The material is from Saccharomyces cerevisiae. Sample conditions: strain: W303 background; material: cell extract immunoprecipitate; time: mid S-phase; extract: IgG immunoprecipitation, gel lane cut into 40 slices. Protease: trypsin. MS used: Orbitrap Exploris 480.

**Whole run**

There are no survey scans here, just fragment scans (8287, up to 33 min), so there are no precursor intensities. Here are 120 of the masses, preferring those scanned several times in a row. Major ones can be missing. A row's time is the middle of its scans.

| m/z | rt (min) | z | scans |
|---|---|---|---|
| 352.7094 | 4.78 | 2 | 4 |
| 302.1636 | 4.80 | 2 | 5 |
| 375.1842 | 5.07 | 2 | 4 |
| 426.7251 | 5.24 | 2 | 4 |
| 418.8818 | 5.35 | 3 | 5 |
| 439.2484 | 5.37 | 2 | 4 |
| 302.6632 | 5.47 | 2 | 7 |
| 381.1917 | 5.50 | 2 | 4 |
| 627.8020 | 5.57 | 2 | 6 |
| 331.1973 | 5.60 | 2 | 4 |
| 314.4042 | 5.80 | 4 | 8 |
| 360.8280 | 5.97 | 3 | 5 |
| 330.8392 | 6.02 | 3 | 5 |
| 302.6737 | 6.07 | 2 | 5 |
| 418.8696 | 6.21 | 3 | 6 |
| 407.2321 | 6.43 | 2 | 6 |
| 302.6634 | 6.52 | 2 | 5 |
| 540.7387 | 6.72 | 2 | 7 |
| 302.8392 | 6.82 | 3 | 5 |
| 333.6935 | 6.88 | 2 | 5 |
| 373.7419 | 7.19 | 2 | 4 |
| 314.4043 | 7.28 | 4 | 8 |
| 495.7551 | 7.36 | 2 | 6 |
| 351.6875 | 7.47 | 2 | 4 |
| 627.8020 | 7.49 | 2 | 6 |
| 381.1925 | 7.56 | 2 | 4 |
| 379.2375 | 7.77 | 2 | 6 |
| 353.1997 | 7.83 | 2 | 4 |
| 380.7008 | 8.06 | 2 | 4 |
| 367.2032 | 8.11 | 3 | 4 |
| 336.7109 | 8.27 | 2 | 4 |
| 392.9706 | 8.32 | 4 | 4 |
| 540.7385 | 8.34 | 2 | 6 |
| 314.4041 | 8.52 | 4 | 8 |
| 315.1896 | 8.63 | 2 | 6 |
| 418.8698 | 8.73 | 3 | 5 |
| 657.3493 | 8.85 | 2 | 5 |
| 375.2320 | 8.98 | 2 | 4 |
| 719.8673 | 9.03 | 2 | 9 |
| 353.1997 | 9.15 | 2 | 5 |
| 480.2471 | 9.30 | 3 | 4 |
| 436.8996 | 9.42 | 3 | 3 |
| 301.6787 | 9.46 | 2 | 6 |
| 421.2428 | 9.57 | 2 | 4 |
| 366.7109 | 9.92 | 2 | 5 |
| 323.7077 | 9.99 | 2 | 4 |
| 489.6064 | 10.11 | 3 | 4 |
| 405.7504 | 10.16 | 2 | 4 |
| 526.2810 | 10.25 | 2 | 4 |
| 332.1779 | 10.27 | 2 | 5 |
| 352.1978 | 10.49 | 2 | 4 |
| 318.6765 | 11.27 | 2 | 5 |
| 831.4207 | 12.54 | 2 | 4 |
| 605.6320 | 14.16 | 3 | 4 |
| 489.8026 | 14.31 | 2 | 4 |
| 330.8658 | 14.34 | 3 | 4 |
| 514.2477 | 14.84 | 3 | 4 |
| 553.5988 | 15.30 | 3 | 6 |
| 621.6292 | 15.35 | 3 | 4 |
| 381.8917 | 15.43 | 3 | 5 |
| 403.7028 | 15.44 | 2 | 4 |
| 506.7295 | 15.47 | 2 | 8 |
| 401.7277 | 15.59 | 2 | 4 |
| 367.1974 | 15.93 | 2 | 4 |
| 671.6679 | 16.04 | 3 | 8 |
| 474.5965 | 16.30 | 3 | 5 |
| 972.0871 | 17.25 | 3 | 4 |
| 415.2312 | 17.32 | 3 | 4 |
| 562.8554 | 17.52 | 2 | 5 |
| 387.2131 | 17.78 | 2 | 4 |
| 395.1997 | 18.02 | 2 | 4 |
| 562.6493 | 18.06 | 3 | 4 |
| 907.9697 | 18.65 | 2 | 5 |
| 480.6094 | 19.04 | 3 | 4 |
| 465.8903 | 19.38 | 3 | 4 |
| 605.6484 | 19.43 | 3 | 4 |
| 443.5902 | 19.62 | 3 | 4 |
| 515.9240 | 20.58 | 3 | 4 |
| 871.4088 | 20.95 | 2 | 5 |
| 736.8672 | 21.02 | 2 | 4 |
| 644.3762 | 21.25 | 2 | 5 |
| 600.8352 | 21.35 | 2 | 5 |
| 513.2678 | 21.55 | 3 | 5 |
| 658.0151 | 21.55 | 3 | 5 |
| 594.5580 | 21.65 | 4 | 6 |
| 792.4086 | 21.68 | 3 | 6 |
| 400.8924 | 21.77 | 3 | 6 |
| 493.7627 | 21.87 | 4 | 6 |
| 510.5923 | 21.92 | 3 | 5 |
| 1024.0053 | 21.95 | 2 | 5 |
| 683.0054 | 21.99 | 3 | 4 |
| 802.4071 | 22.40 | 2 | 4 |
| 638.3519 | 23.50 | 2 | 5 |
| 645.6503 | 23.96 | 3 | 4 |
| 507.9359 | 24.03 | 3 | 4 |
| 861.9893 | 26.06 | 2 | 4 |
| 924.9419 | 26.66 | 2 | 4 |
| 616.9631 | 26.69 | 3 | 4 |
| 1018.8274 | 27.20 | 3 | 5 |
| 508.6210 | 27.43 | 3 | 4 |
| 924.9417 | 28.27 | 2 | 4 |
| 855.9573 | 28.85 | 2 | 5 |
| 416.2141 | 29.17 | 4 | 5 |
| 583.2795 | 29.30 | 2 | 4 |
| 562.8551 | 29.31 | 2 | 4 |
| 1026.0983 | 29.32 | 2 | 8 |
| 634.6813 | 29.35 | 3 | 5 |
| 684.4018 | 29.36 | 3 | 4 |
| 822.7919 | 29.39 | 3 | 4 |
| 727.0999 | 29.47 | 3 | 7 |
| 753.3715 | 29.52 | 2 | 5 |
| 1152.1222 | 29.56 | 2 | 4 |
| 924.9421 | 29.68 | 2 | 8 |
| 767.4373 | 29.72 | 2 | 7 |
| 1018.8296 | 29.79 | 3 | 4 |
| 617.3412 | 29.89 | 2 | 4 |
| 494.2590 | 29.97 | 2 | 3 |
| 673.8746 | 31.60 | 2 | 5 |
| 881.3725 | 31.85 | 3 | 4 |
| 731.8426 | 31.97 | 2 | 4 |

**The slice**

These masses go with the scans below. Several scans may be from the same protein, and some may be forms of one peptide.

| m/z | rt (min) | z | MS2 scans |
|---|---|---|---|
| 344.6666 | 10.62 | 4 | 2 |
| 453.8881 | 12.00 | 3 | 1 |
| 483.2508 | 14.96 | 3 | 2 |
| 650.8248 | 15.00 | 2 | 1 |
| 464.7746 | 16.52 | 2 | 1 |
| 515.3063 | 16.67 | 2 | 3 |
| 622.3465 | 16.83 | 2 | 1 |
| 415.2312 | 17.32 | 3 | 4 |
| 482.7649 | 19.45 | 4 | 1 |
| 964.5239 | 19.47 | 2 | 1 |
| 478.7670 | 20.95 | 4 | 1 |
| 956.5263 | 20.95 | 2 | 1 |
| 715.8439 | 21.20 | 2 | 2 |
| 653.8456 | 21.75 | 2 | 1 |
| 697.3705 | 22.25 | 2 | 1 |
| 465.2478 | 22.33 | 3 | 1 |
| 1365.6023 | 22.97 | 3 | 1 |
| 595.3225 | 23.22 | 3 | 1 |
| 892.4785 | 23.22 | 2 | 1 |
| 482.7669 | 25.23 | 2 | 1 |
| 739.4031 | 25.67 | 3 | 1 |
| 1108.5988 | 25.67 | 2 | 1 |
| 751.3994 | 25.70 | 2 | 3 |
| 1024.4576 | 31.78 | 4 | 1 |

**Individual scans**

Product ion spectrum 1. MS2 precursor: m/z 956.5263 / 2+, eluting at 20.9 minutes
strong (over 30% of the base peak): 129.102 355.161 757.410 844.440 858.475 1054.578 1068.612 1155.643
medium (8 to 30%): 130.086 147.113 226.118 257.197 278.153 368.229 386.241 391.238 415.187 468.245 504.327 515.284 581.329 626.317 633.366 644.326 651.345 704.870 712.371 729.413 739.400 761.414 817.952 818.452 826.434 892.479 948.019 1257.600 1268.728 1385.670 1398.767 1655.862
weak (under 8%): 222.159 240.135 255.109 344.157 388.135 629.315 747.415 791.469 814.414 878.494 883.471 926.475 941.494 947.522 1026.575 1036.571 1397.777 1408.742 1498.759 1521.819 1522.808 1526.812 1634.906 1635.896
Fragment ions: y1 = 147.113; y2 = 278.153; y3 = 391.238; y4 = 504.327; y5 = 633.366; y7 = 858.475; y9 = 1068.612; y10 = 1155.643; y11 = 1268.728; y12 = 1397.777; y13 = 1526.812; y14 = 1655.862; y15 2+ = 892.479; b2 = 257.197; b3 = 386.241; b4 = 515.284; b5 = 644.326; b6 = 757.410; b7 = 844.440; b8 = 941.494; b9 = 1054.578; b12 = 1408.742; b12 2+ = 704.870; b13 = 1521.819; b14 = 1634.906; b14 2+ = 817.952; b15 2+ = 883.471; y1-H2O = 129.102; y1-NH3 = 130.086; b3-H2O = 368.229; b5-H2O = 626.317; b6-H2O = 739.400; b7-H2O = 826.434; b9-H2O = 1036.571; a6 = 729.413; prec-H2O 2+ = 947.522; prec-NH3 2+ = 948.019; internal PQ = 226.118; internal PQE = 355.161; internal EEE = 388.135; internal IPQE = 468.245; internal PQELL = 581.329; internal PQELLM = 712.371; b14 2+ M+1 = 818.452
Top hit: KKEEEISPIPQELLMK
Reliability: near certain
Alternatives: none close
From: DNA replication licensing factor MCM2 (MCM2, P29469)

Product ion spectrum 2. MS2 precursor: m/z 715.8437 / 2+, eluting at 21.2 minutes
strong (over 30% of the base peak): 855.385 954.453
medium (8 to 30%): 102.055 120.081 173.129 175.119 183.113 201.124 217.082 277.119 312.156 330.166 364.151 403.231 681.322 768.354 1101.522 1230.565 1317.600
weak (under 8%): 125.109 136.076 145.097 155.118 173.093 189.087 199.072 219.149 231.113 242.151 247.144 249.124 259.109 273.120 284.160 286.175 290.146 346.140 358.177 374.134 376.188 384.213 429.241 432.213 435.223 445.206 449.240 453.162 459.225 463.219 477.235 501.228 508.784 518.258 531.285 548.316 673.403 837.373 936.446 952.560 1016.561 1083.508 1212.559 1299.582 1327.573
Fragment ions: y1 = 175.119; y2 = 290.146; y3 = 403.231; y4 = 518.258; y5 = 681.322; y6 = 768.354; y7 = 855.385; y8 = 954.453; y9 = 1101.522; y10 = 1230.565; y11 = 1317.600; b2 = 201.124; b3 = 330.166; b4 = 477.235; y2-NH3 = 273.120; y4-NH3 = 501.228; y7-H2O = 837.373; y8-H2O = 936.446; y9-H2O = 1083.508; y10-H2O = 1212.559; y11-H2O = 1299.582; b2-H2O = 183.113; b3-H2O = 312.156; b4-H2O = 459.225; a2 = 173.129; a4 = 449.240; internal SE-CO = 189.087; internal SE-H2O = 199.072; internal SE = 217.082; internal FV-CO = 219.149; internal FV = 247.144; internal EF-CO = 249.124; internal EF-H2O = 259.109; internal EF = 277.119; internal SEF-H2O = 346.140; internal EFV-H2O = 358.177; internal SEF = 364.151; internal EFV = 376.188; internal SSYD = 453.162; internal SEFV = 463.219; immonium E = 102.055; immonium F = 120.081; immonium Y = 136.076
Top hit: LSEFVSSYDLDR
Reliability: near certain
Alternatives: none close
From: DNA replication licensing factor MCM2 (MCM2, P29469)

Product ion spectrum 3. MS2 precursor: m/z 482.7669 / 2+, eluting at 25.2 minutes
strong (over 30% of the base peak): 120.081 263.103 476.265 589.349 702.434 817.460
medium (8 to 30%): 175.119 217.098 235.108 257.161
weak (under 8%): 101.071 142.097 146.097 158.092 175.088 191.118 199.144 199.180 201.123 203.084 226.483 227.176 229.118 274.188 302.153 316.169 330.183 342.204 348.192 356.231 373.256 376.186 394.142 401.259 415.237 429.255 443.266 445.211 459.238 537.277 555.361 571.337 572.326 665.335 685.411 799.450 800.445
Fragment ions: y1 = 175.119; y2 = 274.188; y3 = 373.256; y4 = 476.265; y5 = 589.349; y6 = 702.434; y7 = 817.460; b2 = 263.103; b3 = 376.186; y1-NH3 = 158.092; y2-NH3 = 257.161; y3-NH3 = 356.231; y4-NH3 = 459.238; y5-NH3 = 572.326; y6-NH3 = 685.411; y7-H2O = 799.450; a2 = 235.108; a3 = 348.192; internal VV = 199.144; internal IL-CO = 199.180; internal DI-CO = 201.123; internal CV = 203.084; internal IL = 227.176; internal DI = 229.118; internal CVV = 302.153; internal LCV = 316.169; internal ILC = 330.183; internal DIL = 342.204; internal LCVV = 415.237; internal ILCV = 429.255; internal DILC = 445.211; immonium F = 120.081
Top hit: FDILCVVR
Reliability: near certain
Alternatives: none close
From: DNA replication licensing factor MCM2 (MCM2, P29469)

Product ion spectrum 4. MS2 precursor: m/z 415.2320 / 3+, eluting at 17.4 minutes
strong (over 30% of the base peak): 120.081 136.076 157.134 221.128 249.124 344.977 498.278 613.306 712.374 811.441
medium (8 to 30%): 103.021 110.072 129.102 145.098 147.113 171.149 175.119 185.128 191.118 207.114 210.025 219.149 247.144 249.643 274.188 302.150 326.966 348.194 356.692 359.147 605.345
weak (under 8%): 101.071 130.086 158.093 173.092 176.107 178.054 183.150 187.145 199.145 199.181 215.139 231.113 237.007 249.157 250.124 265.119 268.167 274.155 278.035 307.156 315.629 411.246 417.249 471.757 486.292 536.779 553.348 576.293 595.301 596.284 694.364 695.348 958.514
Fragment ions: y1 = 175.119; y2 = 274.188; y3 = 411.246; y4 = 498.278; y4 2+ = 249.643; y5 = 613.306; y5 2+ = 307.156; y6 = 712.374; y6 2+ = 356.692; y7 = 811.441; y8 = 958.514; b2 = 185.128; y1-NH3 = 158.093; y5-H2O = 595.301; y5-NH3 = 596.284; y6-H2O = 694.364; y6-NH3 = 695.348; b3-H2O = 268.167; a2 = 157.134; internal AT-CO = 145.098; internal VV-CO = 171.149; internal AT = 173.092; internal VV = 199.145; internal FV-CO = 219.149; internal TF-CO = 221.128; internal TF-H2O = 231.113; internal FV = 247.144; internal TF = 249.124; internal TFV = 348.194; immonium H = 110.072; immonium F = 120.081
Top hit: LATFVVDSHVR
Reliability: near certain
Alternatives: none close
From: DNA replication licensing factor MCM2 (MCM2, P29469)

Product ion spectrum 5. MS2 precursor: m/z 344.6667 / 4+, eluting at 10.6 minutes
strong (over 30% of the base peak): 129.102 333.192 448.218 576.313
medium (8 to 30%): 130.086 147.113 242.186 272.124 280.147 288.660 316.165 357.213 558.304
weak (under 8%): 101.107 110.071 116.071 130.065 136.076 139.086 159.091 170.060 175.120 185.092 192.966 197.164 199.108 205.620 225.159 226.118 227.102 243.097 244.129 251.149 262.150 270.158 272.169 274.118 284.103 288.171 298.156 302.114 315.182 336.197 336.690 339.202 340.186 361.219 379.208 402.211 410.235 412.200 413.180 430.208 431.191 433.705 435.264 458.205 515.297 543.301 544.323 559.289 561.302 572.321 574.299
Fragment ions: y1 = 175.120; y2 = 262.150; y3 = 361.219; y7 2+ = 433.705; b2 = 251.149; b3 = 379.208; immonium K = 101.107; immonium H = 110.071
Top hit: LHQMDM(+15.99)DKVSR
Reliability: likely
Alternatives: LHQM(+15.99)DMDKVSR (long shot)
Positional isomers that this scan does not fully resolve.
From: DNA replication licensing factor MCM2 (MCM2, P29469)

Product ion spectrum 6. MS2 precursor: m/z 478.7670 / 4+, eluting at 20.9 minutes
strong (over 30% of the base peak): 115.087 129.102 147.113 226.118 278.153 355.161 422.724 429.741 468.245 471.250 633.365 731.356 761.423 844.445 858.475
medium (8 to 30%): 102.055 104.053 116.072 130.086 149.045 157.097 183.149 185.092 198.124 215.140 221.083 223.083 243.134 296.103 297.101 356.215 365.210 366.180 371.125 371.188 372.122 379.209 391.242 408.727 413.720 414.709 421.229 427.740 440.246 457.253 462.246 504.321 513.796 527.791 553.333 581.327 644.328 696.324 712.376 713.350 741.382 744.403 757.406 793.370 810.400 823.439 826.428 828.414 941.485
Same neutral mass as scan 1, in a different charge state and at about the same time. The peaks in common include that scan's b7, b8, y1, y2, y3, y4, y5 and y7.
Fragment ions: y1 = 147.113; y2 = 278.153; y3 = 391.242; y4 = 504.321; y5 = 633.365; y6 = 761.423; y7 = 858.475; y7 2+ = 429.741; b2 2+ = 129.102; b5 = 644.328; b6 = 757.406; b6 2+ = 379.209; b7 = 844.445; b7 2+ = 422.724; b8 = 941.485; b8 2+ = 471.250; b9 2+ = 527.791; y1-NH3 = 130.086; y7-NH3 2+ = 421.229; b7-H2O = 826.428; b7-H2O 2+ = 413.720; b8-H2O 2+ = 462.246; internal SP-CO = 157.097; internal SP = 185.092; internal PQ-CO = 198.124; internal EI-CO = 215.140; internal PQ = 226.118; internal EI = 243.134; internal PQE = 355.161; internal ELL = 356.215; internal IPQE = 468.245; internal PQELL = 581.327; immonium E = 102.055; immonium M = 104.053
Top hit: KKEEEISPIPQELLMK
Reliability: near certain
Alternatives: none close
From: DNA replication licensing factor MCM2 (MCM2, P29469)

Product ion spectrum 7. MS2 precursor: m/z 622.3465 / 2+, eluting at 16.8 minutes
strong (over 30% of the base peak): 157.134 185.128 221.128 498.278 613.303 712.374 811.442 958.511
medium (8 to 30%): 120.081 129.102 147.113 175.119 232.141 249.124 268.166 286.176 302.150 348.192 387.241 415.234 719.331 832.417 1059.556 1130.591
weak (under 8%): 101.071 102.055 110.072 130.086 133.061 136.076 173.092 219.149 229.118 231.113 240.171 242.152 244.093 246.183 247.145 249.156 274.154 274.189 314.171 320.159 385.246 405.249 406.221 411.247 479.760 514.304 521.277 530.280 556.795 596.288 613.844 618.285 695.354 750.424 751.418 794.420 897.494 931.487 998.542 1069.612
The same neutral mass as scan 4, in a different charge state. The peaks in common include scan 4's y1, y2, y3, y4, y5, y6, y7 and y8.
Fragment ions: y1 = 175.119; y2 = 274.189; y3 = 411.247; y4 = 498.278; y5 = 613.303; y6 = 712.374; y7 = 811.442; y7 2+ = 406.221; y8 = 958.511; y8 2+ = 479.760; y9 = 1059.556; y9 2+ = 530.280; y10 = 1130.591; b2 = 185.128; b3 = 286.176; y6-NH3 = 695.354; y7-NH3 = 794.420; y9-H2O 2+ = 521.277; y10-H2O 2+ = 556.795; b3-H2O = 268.166; b4-H2O = 415.234; b5-H2O = 514.304; a2 = 157.134; internal AT = 173.092; internal FV-CO = 219.149; internal TF-CO = 221.128; internal TF-H2O = 231.113; internal FV = 247.145; internal TF = 249.124; internal ATF-H2O = 302.150; internal VVD = 314.171; internal ATF = 320.159; internal TFV = 348.192; immonium H = 110.072; immonium F = 120.081
Top hit: LATFVVDSHVR
Reliability: very likely
Alternatives: none close
From: DNA replication licensing factor MCM2 (MCM2, P29469)

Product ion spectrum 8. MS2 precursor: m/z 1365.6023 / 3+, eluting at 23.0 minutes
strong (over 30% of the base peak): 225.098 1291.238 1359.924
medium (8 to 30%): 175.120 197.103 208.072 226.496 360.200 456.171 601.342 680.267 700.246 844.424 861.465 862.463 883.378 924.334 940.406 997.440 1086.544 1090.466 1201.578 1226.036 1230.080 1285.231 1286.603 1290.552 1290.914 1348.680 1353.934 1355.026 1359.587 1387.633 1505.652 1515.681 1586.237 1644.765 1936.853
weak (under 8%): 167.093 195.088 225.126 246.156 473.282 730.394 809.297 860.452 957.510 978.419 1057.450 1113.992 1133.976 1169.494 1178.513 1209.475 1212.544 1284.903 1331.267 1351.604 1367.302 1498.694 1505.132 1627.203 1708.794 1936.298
Fragment ions: y1 = 175.120; y2 = 246.156; y3 = 360.200; y4 = 473.282; y5 = 601.342; y6 = 730.394; y7 = 844.424; y8 = 957.510; y9 = 1086.544; y10 = 1201.578; y12 = 1387.633; y13 = 1515.681; y14 = 1644.765; y28 2+ = 1586.237; y34 3+ = 1290.914; b2 = 225.098; b6 = 680.267; b7 = 809.297; b8 = 924.334; b10 = 1209.475; b15 2+ = 883.378; b16 2+ = 940.406; b17 2+ = 997.440; b19 2+ = 1090.466; b20 2+ = 1133.976; b21 2+ = 1169.494; b22 2+ = 1226.036; b23 2+ = 1290.552; b27 2+ = 1505.132; y13-NH3 = 1498.694; a2 = 197.103; prec-H2O 3+ = 1359.587; prec-NH3 3+ = 1359.924; internal PEND = 456.171; internal PENDED = 700.246; y34 3+ M+1 = 1291.238
Top hit: SHPENDEDREGEELKNNGESAIEQGEDEINEQLNAR
Reliability: near certain
Alternatives: none close
From: DNA replication licensing factor MCM2 (MCM2, P29469)

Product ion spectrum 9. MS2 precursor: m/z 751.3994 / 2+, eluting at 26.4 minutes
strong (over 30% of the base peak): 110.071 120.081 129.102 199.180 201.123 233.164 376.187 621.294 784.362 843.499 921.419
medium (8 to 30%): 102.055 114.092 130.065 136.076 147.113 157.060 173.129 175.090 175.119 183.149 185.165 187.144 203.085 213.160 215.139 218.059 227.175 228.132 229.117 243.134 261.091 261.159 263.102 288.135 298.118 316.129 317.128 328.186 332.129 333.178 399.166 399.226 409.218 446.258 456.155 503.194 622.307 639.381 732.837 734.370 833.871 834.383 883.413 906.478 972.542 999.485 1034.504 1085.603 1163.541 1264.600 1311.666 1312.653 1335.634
Fragment ions: y1 = 147.113; y3 = 333.178; y4 = 446.258; y9 = 843.499; y10 = 972.542; y11 = 1085.603; b2 = 316.129; y1-H2O = 129.102; b2-H2O = 298.118; b3-H2O = 399.166; a1 = 102.055; a2 = 288.135
Top hit: EWTLEGGALVLADK
Reliability: very likely
Alternatives: none close
From: DNA replication licensing factor MCM2 (MCM2, P29469)
Likely interfering peptide: IFDLVAMEATELHYPDYAR, charge 3, m/z 752.03; its peaks: y1 = 175.119; b2 = 261.159; b3 = 376.187; y3 = 409.218; y5 = 621.294; y6 = 784.362; y7 = 921.419; y8 = 1034.504; y9 = 1163.541; y10 = 1264.600; y11 = 1335.634

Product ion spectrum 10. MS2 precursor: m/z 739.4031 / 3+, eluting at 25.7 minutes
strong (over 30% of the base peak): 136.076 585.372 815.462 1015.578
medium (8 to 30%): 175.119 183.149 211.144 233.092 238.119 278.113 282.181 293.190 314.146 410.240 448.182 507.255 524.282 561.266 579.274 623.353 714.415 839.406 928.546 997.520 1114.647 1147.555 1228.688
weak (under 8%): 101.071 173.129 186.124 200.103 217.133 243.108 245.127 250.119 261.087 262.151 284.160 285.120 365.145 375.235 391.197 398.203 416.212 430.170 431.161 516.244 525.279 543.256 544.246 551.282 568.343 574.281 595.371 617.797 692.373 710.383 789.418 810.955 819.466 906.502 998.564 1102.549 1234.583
Fragment ions: y1 = 175.119; y2 = 262.151; y3 = 375.235; y5 = 585.372; y5 2+ = 293.190; y6 = 714.415; y7 = 815.462; y8 = 928.546; y9 = 1015.578; y10 = 1114.647; y11 = 1228.688; y15 2+ = 819.466; b2 = 278.113; b3 = 365.145; b5 = 579.274; b7 = 789.418; b10 = 1102.549; y2-NH3 = 245.127; y5-NH3 = 568.343; y15-NH3 2+ = 810.955; b2-NH3 = 261.087; b4-H2O = 448.182; b5-H2O = 561.266; a2 = 250.119; a5 = 551.282; internal LP-CO = 183.149; internal AQ = 200.103; internal LP = 211.144; internal QN = 243.108; internal PLA = 282.181; internal AQN = 314.146; internal PLAQ = 410.240; internal NSTL = 416.212; internal PLAQN = 524.282; internal PLAQNV = 623.353; immonium Q = 101.071; immonium Y = 136.076
Top hit: YNSTLPLAQNVSLTEPILSR
Reliability: near certain
Alternatives: none close
From: DNA replication licensing factor MCM2 (MCM2, P29469)

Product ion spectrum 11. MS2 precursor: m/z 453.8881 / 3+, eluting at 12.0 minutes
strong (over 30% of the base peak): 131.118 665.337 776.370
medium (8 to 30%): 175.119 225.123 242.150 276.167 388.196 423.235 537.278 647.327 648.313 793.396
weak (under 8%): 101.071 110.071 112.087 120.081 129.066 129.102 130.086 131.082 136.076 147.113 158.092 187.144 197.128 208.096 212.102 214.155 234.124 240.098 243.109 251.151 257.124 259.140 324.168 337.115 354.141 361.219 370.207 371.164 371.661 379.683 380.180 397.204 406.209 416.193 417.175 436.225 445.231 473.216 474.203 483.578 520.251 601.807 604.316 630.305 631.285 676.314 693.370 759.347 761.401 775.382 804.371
Fragment ions: y1 = 175.119; y3 = 361.219; y10 3+ = 416.193; b2 = 251.151; y1-NH3 = 158.092; immonium Q = 101.071; immonium H = 110.071; immonium R-NH3 = 112.087
Top hit: LHQMDMDKVSR
Reliability: likely
Alternatives: none close
From: DNA replication licensing factor MCM2 (MCM2, P29469), if the peptide is right

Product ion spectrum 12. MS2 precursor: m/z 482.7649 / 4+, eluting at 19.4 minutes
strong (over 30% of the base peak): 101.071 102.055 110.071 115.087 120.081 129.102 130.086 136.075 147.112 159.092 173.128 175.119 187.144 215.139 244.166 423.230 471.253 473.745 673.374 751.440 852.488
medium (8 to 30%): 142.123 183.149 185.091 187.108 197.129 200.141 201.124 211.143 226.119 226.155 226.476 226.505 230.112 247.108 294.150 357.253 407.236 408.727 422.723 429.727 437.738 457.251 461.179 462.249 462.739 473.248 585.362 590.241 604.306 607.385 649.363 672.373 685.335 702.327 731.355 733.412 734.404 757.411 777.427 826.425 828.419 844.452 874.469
Compared with scan 6, this peptide measures about 15.99 Da heavier. Recurring here: scan 6's b2 2+, b6, b7, b7 2+, b8 2+ and y1. Shifted by that mass: that scan's y2 to 294.150, y3 to 407.236, y5 to 649.363, y6 to 777.427, y7 to 874.469.
Fragment ions: y1 = 147.112; y2 = 294.150; y3 = 407.236; y5 = 649.363; y6 = 777.427; y7 = 874.469; y7 2+ = 437.738; b2 2+ = 129.102; b6 = 757.411; b7 = 844.452; b7 2+ = 422.723; b8 2+ = 471.253; y1-NH3 = 130.086; y5-CH4SO = 585.362; b7-H2O = 826.425; b8-H2O 2+ = 462.249; b8-NH3 2+ = 462.739; immonium Q = 101.071; immonium E = 102.055
Top hit: KKEEEISPIPQELLM(+15.99)K
Reliability: near certain
Alternatives: none close
From: DNA replication licensing factor MCM2 (MCM2, P29469)

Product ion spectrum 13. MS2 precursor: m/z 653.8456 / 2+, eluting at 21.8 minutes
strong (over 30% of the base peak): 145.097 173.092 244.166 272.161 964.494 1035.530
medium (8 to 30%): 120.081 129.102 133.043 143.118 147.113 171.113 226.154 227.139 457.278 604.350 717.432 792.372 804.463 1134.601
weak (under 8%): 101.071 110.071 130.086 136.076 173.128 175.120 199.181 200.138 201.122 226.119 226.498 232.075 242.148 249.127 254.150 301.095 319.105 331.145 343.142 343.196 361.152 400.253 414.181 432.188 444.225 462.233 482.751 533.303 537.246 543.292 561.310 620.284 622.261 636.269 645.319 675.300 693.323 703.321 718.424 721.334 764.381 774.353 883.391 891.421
Fragment ions: y1 = 147.113; y2 = 244.166; y4 = 400.253; y5 = 457.278; y6 = 604.350; y7 = 717.432; y8 = 804.463; y9 = 964.494; y9 2+ = 482.751; y10 = 1035.530; y11 = 1134.601; b2 = 173.092; b3 = 272.161; b4 = 343.196; y1-H2O = 129.102; y1-NH3 = 130.086; y2-H2O = 226.154; y2-NH3 = 227.139; b3-H2O = 254.150; a2 = 145.097; internal AV-CO = 143.118; internal AV = 171.113; internal SL-CO = 173.128; internal SL = 201.122; internal AC(+57.02) = 232.075; internal AVA = 242.148; internal AC(+57.02)S-H2O = 301.095; internal AC(+57.02)S = 319.105; internal VAC(+57.02) = 331.145; internal C(+57.02)SL-H2O = 343.142; internal C(+57.02)SL = 361.152; immonium F = 120.081; immonium C(cam) = 133.043
Top hit: TAVAC(+57.02)SLFGGVPK
Reliability: near certain
Alternatives: none close
From: DNA replication licensing factor MCM2 (MCM2, P29469)

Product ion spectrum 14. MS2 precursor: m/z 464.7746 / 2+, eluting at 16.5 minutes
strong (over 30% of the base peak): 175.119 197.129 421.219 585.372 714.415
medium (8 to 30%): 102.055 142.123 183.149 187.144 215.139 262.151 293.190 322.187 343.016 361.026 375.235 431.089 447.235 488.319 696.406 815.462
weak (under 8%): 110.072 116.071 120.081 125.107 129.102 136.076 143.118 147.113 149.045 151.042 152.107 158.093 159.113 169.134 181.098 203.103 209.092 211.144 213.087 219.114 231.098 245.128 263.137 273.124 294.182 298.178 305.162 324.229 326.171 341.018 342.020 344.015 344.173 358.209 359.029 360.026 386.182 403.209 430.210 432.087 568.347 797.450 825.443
Relative to scan 10, the neutral mass is about 1287.65 Da lighter. Recurring here: scan 10's y1, y2, y3, y5, y5 2+, y6 and y7.
Fragment ions: y1 = 175.119; y2 = 262.151; y3 = 375.235; y4 = 488.319; y5 = 585.372; y5 2+ = 293.190; y6 = 714.415; y7 = 815.462; b2 = 215.139; y1-NH3 = 158.093; y2-NH3 = 245.128; y3-NH3 = 358.209; y5-NH3 = 568.347; y6-H2O = 696.406; y7-H2O = 797.450; b2-H2O = 197.129; b3-H2O = 326.171; a2 = 187.144; internal PI-CO = 183.149; internal TE-CO = 203.103; internal PI = 211.144; internal TE-H2O = 213.087; internal TE = 231.098; internal PIL = 324.229; immonium E = 102.055
Top hit: LTEPILSR
Reliability: near certain
Alternatives: none close
From: DNA replication licensing factor MCM2 (MCM2, P29469)

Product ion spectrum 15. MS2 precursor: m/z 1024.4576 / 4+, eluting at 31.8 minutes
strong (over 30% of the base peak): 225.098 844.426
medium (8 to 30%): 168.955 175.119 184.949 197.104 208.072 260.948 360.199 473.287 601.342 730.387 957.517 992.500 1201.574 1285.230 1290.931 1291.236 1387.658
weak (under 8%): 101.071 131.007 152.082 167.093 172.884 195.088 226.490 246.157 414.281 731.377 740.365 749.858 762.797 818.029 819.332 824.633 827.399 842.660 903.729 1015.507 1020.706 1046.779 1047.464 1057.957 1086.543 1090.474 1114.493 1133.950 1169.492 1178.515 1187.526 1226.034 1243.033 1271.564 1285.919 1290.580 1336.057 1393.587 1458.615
Same neutral mass as scan 8, in a different charge state, but 9 min later. Recurring here: that scan's y5, y6, y7, y8, y9, y10, y12 and y34 3+.
Fragment ions: y1 = 175.119; y2 = 246.157; y3 = 360.199; y4 = 473.287; y5 = 601.342; y6 = 730.387; y7 = 844.426; y8 = 957.517; y9 = 1086.543; y10 = 1201.574; y12 = 1387.658; y34 3+ = 1290.931; b2 = 225.098; b13 2+ = 762.797; b14 2+ = 819.332; b19 2+ = 1090.474; b21 2+ = 1169.492; b22 2+ = 1226.034; b23 2+ = 1290.580; b28 3+ = 1046.779; y7-NH3 = 827.399; a2 = 197.104; immonium Q = 101.071
Top hit: SHPENDEDREGEELKNNGESAIEQGEDEINEQLNAR
Reliability: near certain
Alternatives: none close
From: DNA replication licensing factor MCM2 (MCM2, P29469)

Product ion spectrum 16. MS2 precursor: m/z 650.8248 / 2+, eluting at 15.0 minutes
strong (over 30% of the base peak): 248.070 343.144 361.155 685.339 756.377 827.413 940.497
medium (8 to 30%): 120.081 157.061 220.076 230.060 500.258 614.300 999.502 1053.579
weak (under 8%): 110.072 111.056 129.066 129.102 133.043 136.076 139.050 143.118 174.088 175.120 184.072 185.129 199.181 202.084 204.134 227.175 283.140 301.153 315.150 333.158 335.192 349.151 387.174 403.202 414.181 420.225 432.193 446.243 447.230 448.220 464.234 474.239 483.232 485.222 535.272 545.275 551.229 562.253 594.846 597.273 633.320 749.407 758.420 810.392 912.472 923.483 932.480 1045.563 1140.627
Fragment ions: y1 = 175.120; y4 = 403.202; y5 = 500.258; y6 = 614.300; y7 = 685.339; y8 = 756.377; y9 = 827.413; y10 = 940.497; y11 = 1053.579; b2 = 248.070; b3 = 361.155; b4 = 474.239; b5 = 545.275; y5-NH3 = 483.232; y6-NH3 = 597.273; y9-NH3 = 810.392; b2-H2O = 230.060; b3-H2O = 343.144; a1 = 133.043; a2 = 220.076; a3 = 333.158; a4 = 446.243; internal IA = 185.129; internal II-CO = 199.181; internal II = 227.175; internal ANP = 283.140
Top hit: C(+57.02)SIIAAANPNGGR
Reliability: near certain
Alternatives: none close
From: DNA replication licensing factor MCM2 (MCM2, P29469)

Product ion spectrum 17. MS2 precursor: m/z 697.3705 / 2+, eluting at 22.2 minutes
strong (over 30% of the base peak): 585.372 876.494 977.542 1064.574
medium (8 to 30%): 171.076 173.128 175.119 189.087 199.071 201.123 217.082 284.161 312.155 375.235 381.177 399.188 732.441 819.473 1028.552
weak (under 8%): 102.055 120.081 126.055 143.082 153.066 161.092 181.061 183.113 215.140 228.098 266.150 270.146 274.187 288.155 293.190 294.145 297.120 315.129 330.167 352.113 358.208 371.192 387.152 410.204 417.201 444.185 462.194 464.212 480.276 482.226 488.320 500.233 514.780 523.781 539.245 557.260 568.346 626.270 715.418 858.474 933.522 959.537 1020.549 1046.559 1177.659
Fragment ions: y1 = 175.119; y2 = 274.187; y3 = 375.235; y4 = 488.320; y5 = 585.372; y6 = 732.441; y7 = 819.473; y8 = 876.494; y9 = 977.542; y10 = 1064.574; y11 = 1177.659; b2 = 217.082; b3 = 330.167; b4 = 417.201; y3-NH3 = 358.208; y5-NH3 = 568.346; y6-NH3 = 715.418; y9-H2O = 959.537; y10-H2O = 1046.559; y10-H2O 2+ = 523.781; b2-H2O = 199.071; b3-H2O = 312.155; b4-H2O = 399.188; b5-H2O = 500.233; b6-H2O = 557.260; a1 = 102.055; a2 = 189.087; internal SI-CO = 173.128; internal SI-H2O = 183.113; internal SI = 201.123; internal IT = 215.140; internal SIS-H2O = 270.146; internal SIS = 288.155; immonium F = 120.081
Top hit: ESISTGSFPITVR
Reliability: near certain
Alternatives: none close
From: DNA replication licensing factor MCM2 (MCM2, P29469)

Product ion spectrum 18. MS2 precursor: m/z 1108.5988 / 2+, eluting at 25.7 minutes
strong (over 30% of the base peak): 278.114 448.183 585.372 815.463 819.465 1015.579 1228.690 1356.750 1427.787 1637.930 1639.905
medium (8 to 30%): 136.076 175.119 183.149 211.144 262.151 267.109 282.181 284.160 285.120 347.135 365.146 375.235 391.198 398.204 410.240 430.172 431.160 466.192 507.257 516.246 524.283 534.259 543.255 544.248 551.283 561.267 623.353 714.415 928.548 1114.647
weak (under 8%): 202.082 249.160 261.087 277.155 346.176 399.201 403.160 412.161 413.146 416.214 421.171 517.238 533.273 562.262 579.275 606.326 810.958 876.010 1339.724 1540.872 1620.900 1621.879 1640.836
Same neutral mass as scan 10, at another charge and at about the same time. Recurring here: that scan's y5, y6, y7, y8, y9, y10, y11 and y15 2+.
Fragment ions: y1 = 175.119; y2 = 262.151; y3 = 375.235; y5 = 585.372; y6 = 714.415; y7 = 815.463; y8 = 928.548; y9 = 1015.579; y10 = 1114.647; y11 = 1228.690; y12 = 1356.750; y13 = 1427.787; y14 = 1540.872; y15 = 1637.930; y15 2+ = 819.465; y16 2+ = 876.010; b2 = 278.114; b3 = 365.146; b4 = 466.192; b5 = 579.275; y12-NH3 = 1339.724; y15-NH3 = 1620.900; y15-NH3 2+ = 810.958; b2-NH3 = 261.087; b3-H2O = 347.135; b4-H2O = 448.183; b5-H2O = 561.267; a5 = 551.283; internal LP-CO = 183.149; internal NS = 202.082; internal LP = 211.144; internal PLA = 282.181; internal PLAQ = 410.240; internal NSTL = 416.214; internal PLAQN = 524.283; internal PLAQNV = 623.353; immonium Y = 136.076
Top hit: YNSTLPLAQNVSLTEPILSR
Reliability: near certain
Alternatives: none close
From: DNA replication licensing factor MCM2 (MCM2, P29469)

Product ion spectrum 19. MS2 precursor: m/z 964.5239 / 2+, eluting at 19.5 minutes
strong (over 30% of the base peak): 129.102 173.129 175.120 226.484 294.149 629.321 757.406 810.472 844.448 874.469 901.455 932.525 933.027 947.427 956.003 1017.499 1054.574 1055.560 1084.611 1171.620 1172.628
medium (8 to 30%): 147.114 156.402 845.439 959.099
Same neutral mass as scan 12, in a different charge state and at about the same time. Shared peaks include scan 12's b6, b7, y1, y2 and y7.
Fragment ions: y1 = 147.114; y2 = 294.149; y7 = 874.469; y9 = 1084.611; y10 = 1171.620; b6 = 757.406; b7 = 844.448; b9 = 1054.574; y1-H2O = 129.102; y7-CH4SO = 810.472; prec-CH4SO 2+ = 932.525; prec-NH3 2+ = 956.003; prec-CH4SO 2+ M+1 = 933.027; y10 M+1 = 1172.628
Top hit: KKEEEISPIPQELLM(+15.99)K
Reliability: very likely
Alternatives: none close
From: DNA replication licensing factor MCM2 (MCM2, P29469)

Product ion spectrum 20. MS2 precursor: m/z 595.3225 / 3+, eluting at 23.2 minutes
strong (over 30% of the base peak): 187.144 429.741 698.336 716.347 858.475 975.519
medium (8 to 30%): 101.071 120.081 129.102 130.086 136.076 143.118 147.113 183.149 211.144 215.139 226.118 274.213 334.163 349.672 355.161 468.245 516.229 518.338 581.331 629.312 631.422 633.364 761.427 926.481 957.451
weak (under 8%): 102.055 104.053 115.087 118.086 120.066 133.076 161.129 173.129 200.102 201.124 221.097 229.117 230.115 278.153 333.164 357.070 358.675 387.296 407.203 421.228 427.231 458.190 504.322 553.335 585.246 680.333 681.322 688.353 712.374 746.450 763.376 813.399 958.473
Relative to scan 1, this peptide measures about 128.09 Da lighter. Recurring here: that scan's y1, y2, y4, y5 and y7. Moved by the same mass: scan 1's b5 to 516.229 (b4 here), b6 to 629.312 (b5 here), b7 to 716.347 (b6 here), b8 to 813.399 (b7 here), b9 to 926.481 (b8 here).
Fragment ions: y1 = 147.113; y2 = 278.153; y4 = 504.322; y5 = 633.364; y6 = 761.427; y7 = 858.475; y7 2+ = 429.741; b4 = 516.229; b5 = 629.312; b6 = 716.347; b6 2+ = 358.675; b7 = 813.399; b7 2+ = 407.203; b8 = 926.481; y1-H2O = 129.102; y1-NH3 = 130.086; y7-NH3 2+ = 421.228; b6-H2O = 698.336; b6-H2O 2+ = 349.672; b12-H2O 2+ = 688.353; internal IS-CO = 173.129; internal PI-CO = 183.149; internal IS = 201.124; internal PI = 211.144; internal PQ = 226.118; internal PQE = 355.161; internal IPQE = 468.245; internal PQELL = 581.331; internal PQELLM = 712.374; immonium Q = 101.071; immonium E = 102.055; immonium M = 104.053
Top hit: KEEEISPIPQELLMK
Reliability: near certain
Alternatives: none close
From: DNA replication licensing factor MCM2 (MCM2, P29469)

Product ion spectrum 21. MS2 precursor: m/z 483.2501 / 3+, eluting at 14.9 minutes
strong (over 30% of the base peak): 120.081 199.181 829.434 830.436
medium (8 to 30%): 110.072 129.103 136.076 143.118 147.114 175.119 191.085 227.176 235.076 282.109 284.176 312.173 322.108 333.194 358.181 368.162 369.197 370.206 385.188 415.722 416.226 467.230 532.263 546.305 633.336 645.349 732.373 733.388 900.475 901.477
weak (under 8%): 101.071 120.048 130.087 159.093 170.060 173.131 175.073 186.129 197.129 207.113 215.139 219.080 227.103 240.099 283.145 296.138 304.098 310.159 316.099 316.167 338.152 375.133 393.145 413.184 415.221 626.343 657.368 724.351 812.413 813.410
Fragment ions: y1 = 175.119; y2 = 312.173; y3 = 369.197; y4 = 532.263; y5 = 645.349; y6 = 732.373; y7 = 829.434; y7 2+ = 415.221; y8 = 900.475; b2 = 227.176; y6-NH3 2+ = 358.181; y7-NH3 = 812.413; a2 = 199.181; internal SSM(+15.99)-H2O = 304.098; internal SSM(+15.99) = 322.108; internal SSM(+15.99)A = 393.145; immonium H = 110.072; immonium Y = 136.076
Top hit: IISSM(+15.99)APSIYGHR
Reliability: near certain
Alternatives: none close
From: DNA replication licensing factor MCM2 (MCM2, P29469)

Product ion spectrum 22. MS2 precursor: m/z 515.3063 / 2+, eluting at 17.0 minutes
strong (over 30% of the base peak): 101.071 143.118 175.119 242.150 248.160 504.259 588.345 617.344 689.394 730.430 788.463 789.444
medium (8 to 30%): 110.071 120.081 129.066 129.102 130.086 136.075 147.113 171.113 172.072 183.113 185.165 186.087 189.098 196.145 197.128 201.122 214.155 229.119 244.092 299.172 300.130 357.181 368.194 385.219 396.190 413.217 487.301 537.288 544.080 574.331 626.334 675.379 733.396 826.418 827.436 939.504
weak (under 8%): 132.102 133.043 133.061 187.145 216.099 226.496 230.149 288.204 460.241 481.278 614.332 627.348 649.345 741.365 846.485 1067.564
Fragment ions: y1 = 175.119; y4 = 487.301; y5 = 588.345; y6 = 689.394; y7 = 788.463; b2 = 129.066; b3 = 242.150; a2 = 101.071; a3 = 214.155
Top hit: AGIVTTLQAR
Reliability: near certain
Alternatives: none close
From: DNA replication licensing factor MCM2 (MCM2, P29469)

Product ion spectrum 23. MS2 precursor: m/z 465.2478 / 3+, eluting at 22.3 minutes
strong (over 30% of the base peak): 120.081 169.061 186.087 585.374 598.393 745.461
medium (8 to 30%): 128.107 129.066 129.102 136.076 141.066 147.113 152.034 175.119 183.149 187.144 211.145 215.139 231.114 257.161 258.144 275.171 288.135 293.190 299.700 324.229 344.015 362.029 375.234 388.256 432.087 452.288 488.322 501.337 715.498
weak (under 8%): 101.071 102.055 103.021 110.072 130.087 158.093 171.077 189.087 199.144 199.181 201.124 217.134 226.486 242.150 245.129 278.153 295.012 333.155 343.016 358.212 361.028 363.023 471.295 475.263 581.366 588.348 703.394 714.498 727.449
Same neutral mass as scan 17, in a different charge state and at about the same time. Shared peaks include that scan's y1, y3, y4 and y5.
Fragment ions: y1 = 175.119; y3 = 375.234; y4 = 488.322; y5 = 585.374; y5 2+ = 293.190; y1-NH3 = 158.093; y2-NH3 = 257.161; y3-NH3 = 358.212; y4-NH3 = 471.295; a1 = 102.055; a2 = 189.087; immonium F = 120.081
Top hit: ESISTGSFPITVR
Reliability: very likely
Alternatives: none close
From: DNA replication licensing factor MCM2 (MCM2, P29469)
Likely interfering peptide: GQFPLLQK, charge 2, m/z 465.77; its peaks: y1 = 147.113; b2 = 186.087; y2 = 275.171; b3 = 333.155; y3 = 388.256; y4 = 501.337; y5 = 598.393; y6 = 745.461

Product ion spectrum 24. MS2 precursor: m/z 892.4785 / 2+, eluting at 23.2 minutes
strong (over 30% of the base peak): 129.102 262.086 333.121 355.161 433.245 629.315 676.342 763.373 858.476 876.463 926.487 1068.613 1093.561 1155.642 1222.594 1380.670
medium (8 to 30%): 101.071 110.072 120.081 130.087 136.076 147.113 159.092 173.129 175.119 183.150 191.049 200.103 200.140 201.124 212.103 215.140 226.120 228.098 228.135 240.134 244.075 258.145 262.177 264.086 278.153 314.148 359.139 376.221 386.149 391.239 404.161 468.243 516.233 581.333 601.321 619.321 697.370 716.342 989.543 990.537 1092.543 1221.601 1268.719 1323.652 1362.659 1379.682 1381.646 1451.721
The same neutral mass as scan 20, in a different charge state and at about the same time. Recurring here: that scan's b4, b5, b6, b8, y1, y2 and y7.
Fragment ions: y1 = 147.113; y2 = 278.153; y3 = 391.239; y7 = 858.476; y9 = 1068.613; y10 = 1155.642; y11 = 1268.719; b2 = 258.145; b4 = 516.233; b5 = 629.315; b6 = 716.342; b8 = 926.487; b12 2+ = 697.370; y1-H2O = 129.102; y1-NH3 = 130.087; b2-H2O = 240.134; a5 = 601.321; internal PQE = 355.161; internal IPQE = 468.243; internal PQELL = 581.333; immonium Q = 101.071
Top hit: KEEEISPIPQELLMK
Reliability: near certain
Alternatives: none close
From: DNA replication licensing factor MCM2 (MCM2, P29469)

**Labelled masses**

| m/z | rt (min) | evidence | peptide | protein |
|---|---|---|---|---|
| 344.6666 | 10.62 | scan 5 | LHQMDM(+15.99)DKVSR (site uncertain) | MCM2 |
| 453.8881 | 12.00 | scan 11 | LHQMDMDKVSR (uncertain) | MCM2, if the peptide is right |
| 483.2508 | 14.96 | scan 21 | IISSM(+15.99)APSIYGHR | MCM2 |
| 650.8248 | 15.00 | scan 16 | C(+57.02)SIIAAANPNGGR | MCM2 |
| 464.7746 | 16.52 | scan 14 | LTEPILSR | MCM2 |
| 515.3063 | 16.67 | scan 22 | AGIVTTLQAR | MCM2 |
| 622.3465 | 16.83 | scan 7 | LATFVVDSHVR | MCM2 |
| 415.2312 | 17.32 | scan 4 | LATFVVDSHVR | MCM2 |
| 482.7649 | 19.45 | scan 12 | KKEEEISPIPQELLM(+15.99)K | MCM2 |
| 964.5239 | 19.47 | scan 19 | KKEEEISPIPQELLM(+15.99)K | MCM2 |
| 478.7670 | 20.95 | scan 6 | KKEEEISPIPQELLMK | MCM2 |
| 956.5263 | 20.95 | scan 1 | KKEEEISPIPQELLMK | MCM2 |
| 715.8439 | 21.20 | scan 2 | LSEFVSSYDLDR | MCM2 |
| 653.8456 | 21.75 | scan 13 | TAVAC(+57.02)SLFGGVPK | MCM2 |
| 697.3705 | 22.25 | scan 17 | ESISTGSFPITVR | MCM2 |
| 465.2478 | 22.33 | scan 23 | ESISTGSFPITVR | MCM2 |
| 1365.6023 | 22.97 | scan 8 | SHPENDEDREGEELKNNGESAIEQGEDEINEQLNAR | MCM2 |
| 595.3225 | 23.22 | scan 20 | KEEEISPIPQELLMK | MCM2 |
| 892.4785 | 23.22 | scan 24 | KEEEISPIPQELLMK | MCM2 |
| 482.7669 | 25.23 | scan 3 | FDILCVVR | MCM2 |
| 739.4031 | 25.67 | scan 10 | YNSTLPLAQNVSLTEPILSR | MCM2 |
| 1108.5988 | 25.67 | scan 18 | YNSTLPLAQNVSLTEPILSR | MCM2 |
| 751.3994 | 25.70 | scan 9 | EWTLEGGALVLADK | MCM2 |
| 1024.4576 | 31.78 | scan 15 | SHPENDEDREGEELKNNGESAIEQGEDEINEQLNAR | MCM2 |

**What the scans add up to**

- Scans 1, 2, 3, 4, 5, 6, 7, 8, 9, 10, 12, 13, 14, 15, 16, 17, 18, 19, 20, 21, 22, 23 and 24: 15 peptides of DNA replication licensing factor MCM2 (MCM2, P29469). These scans cover residues 497-509, 513-525, 588-601, 634-684, 695-741, 750-765, 778-788, 796-808 and 825-836 of its 868 residues. Scan 11 may belong here too.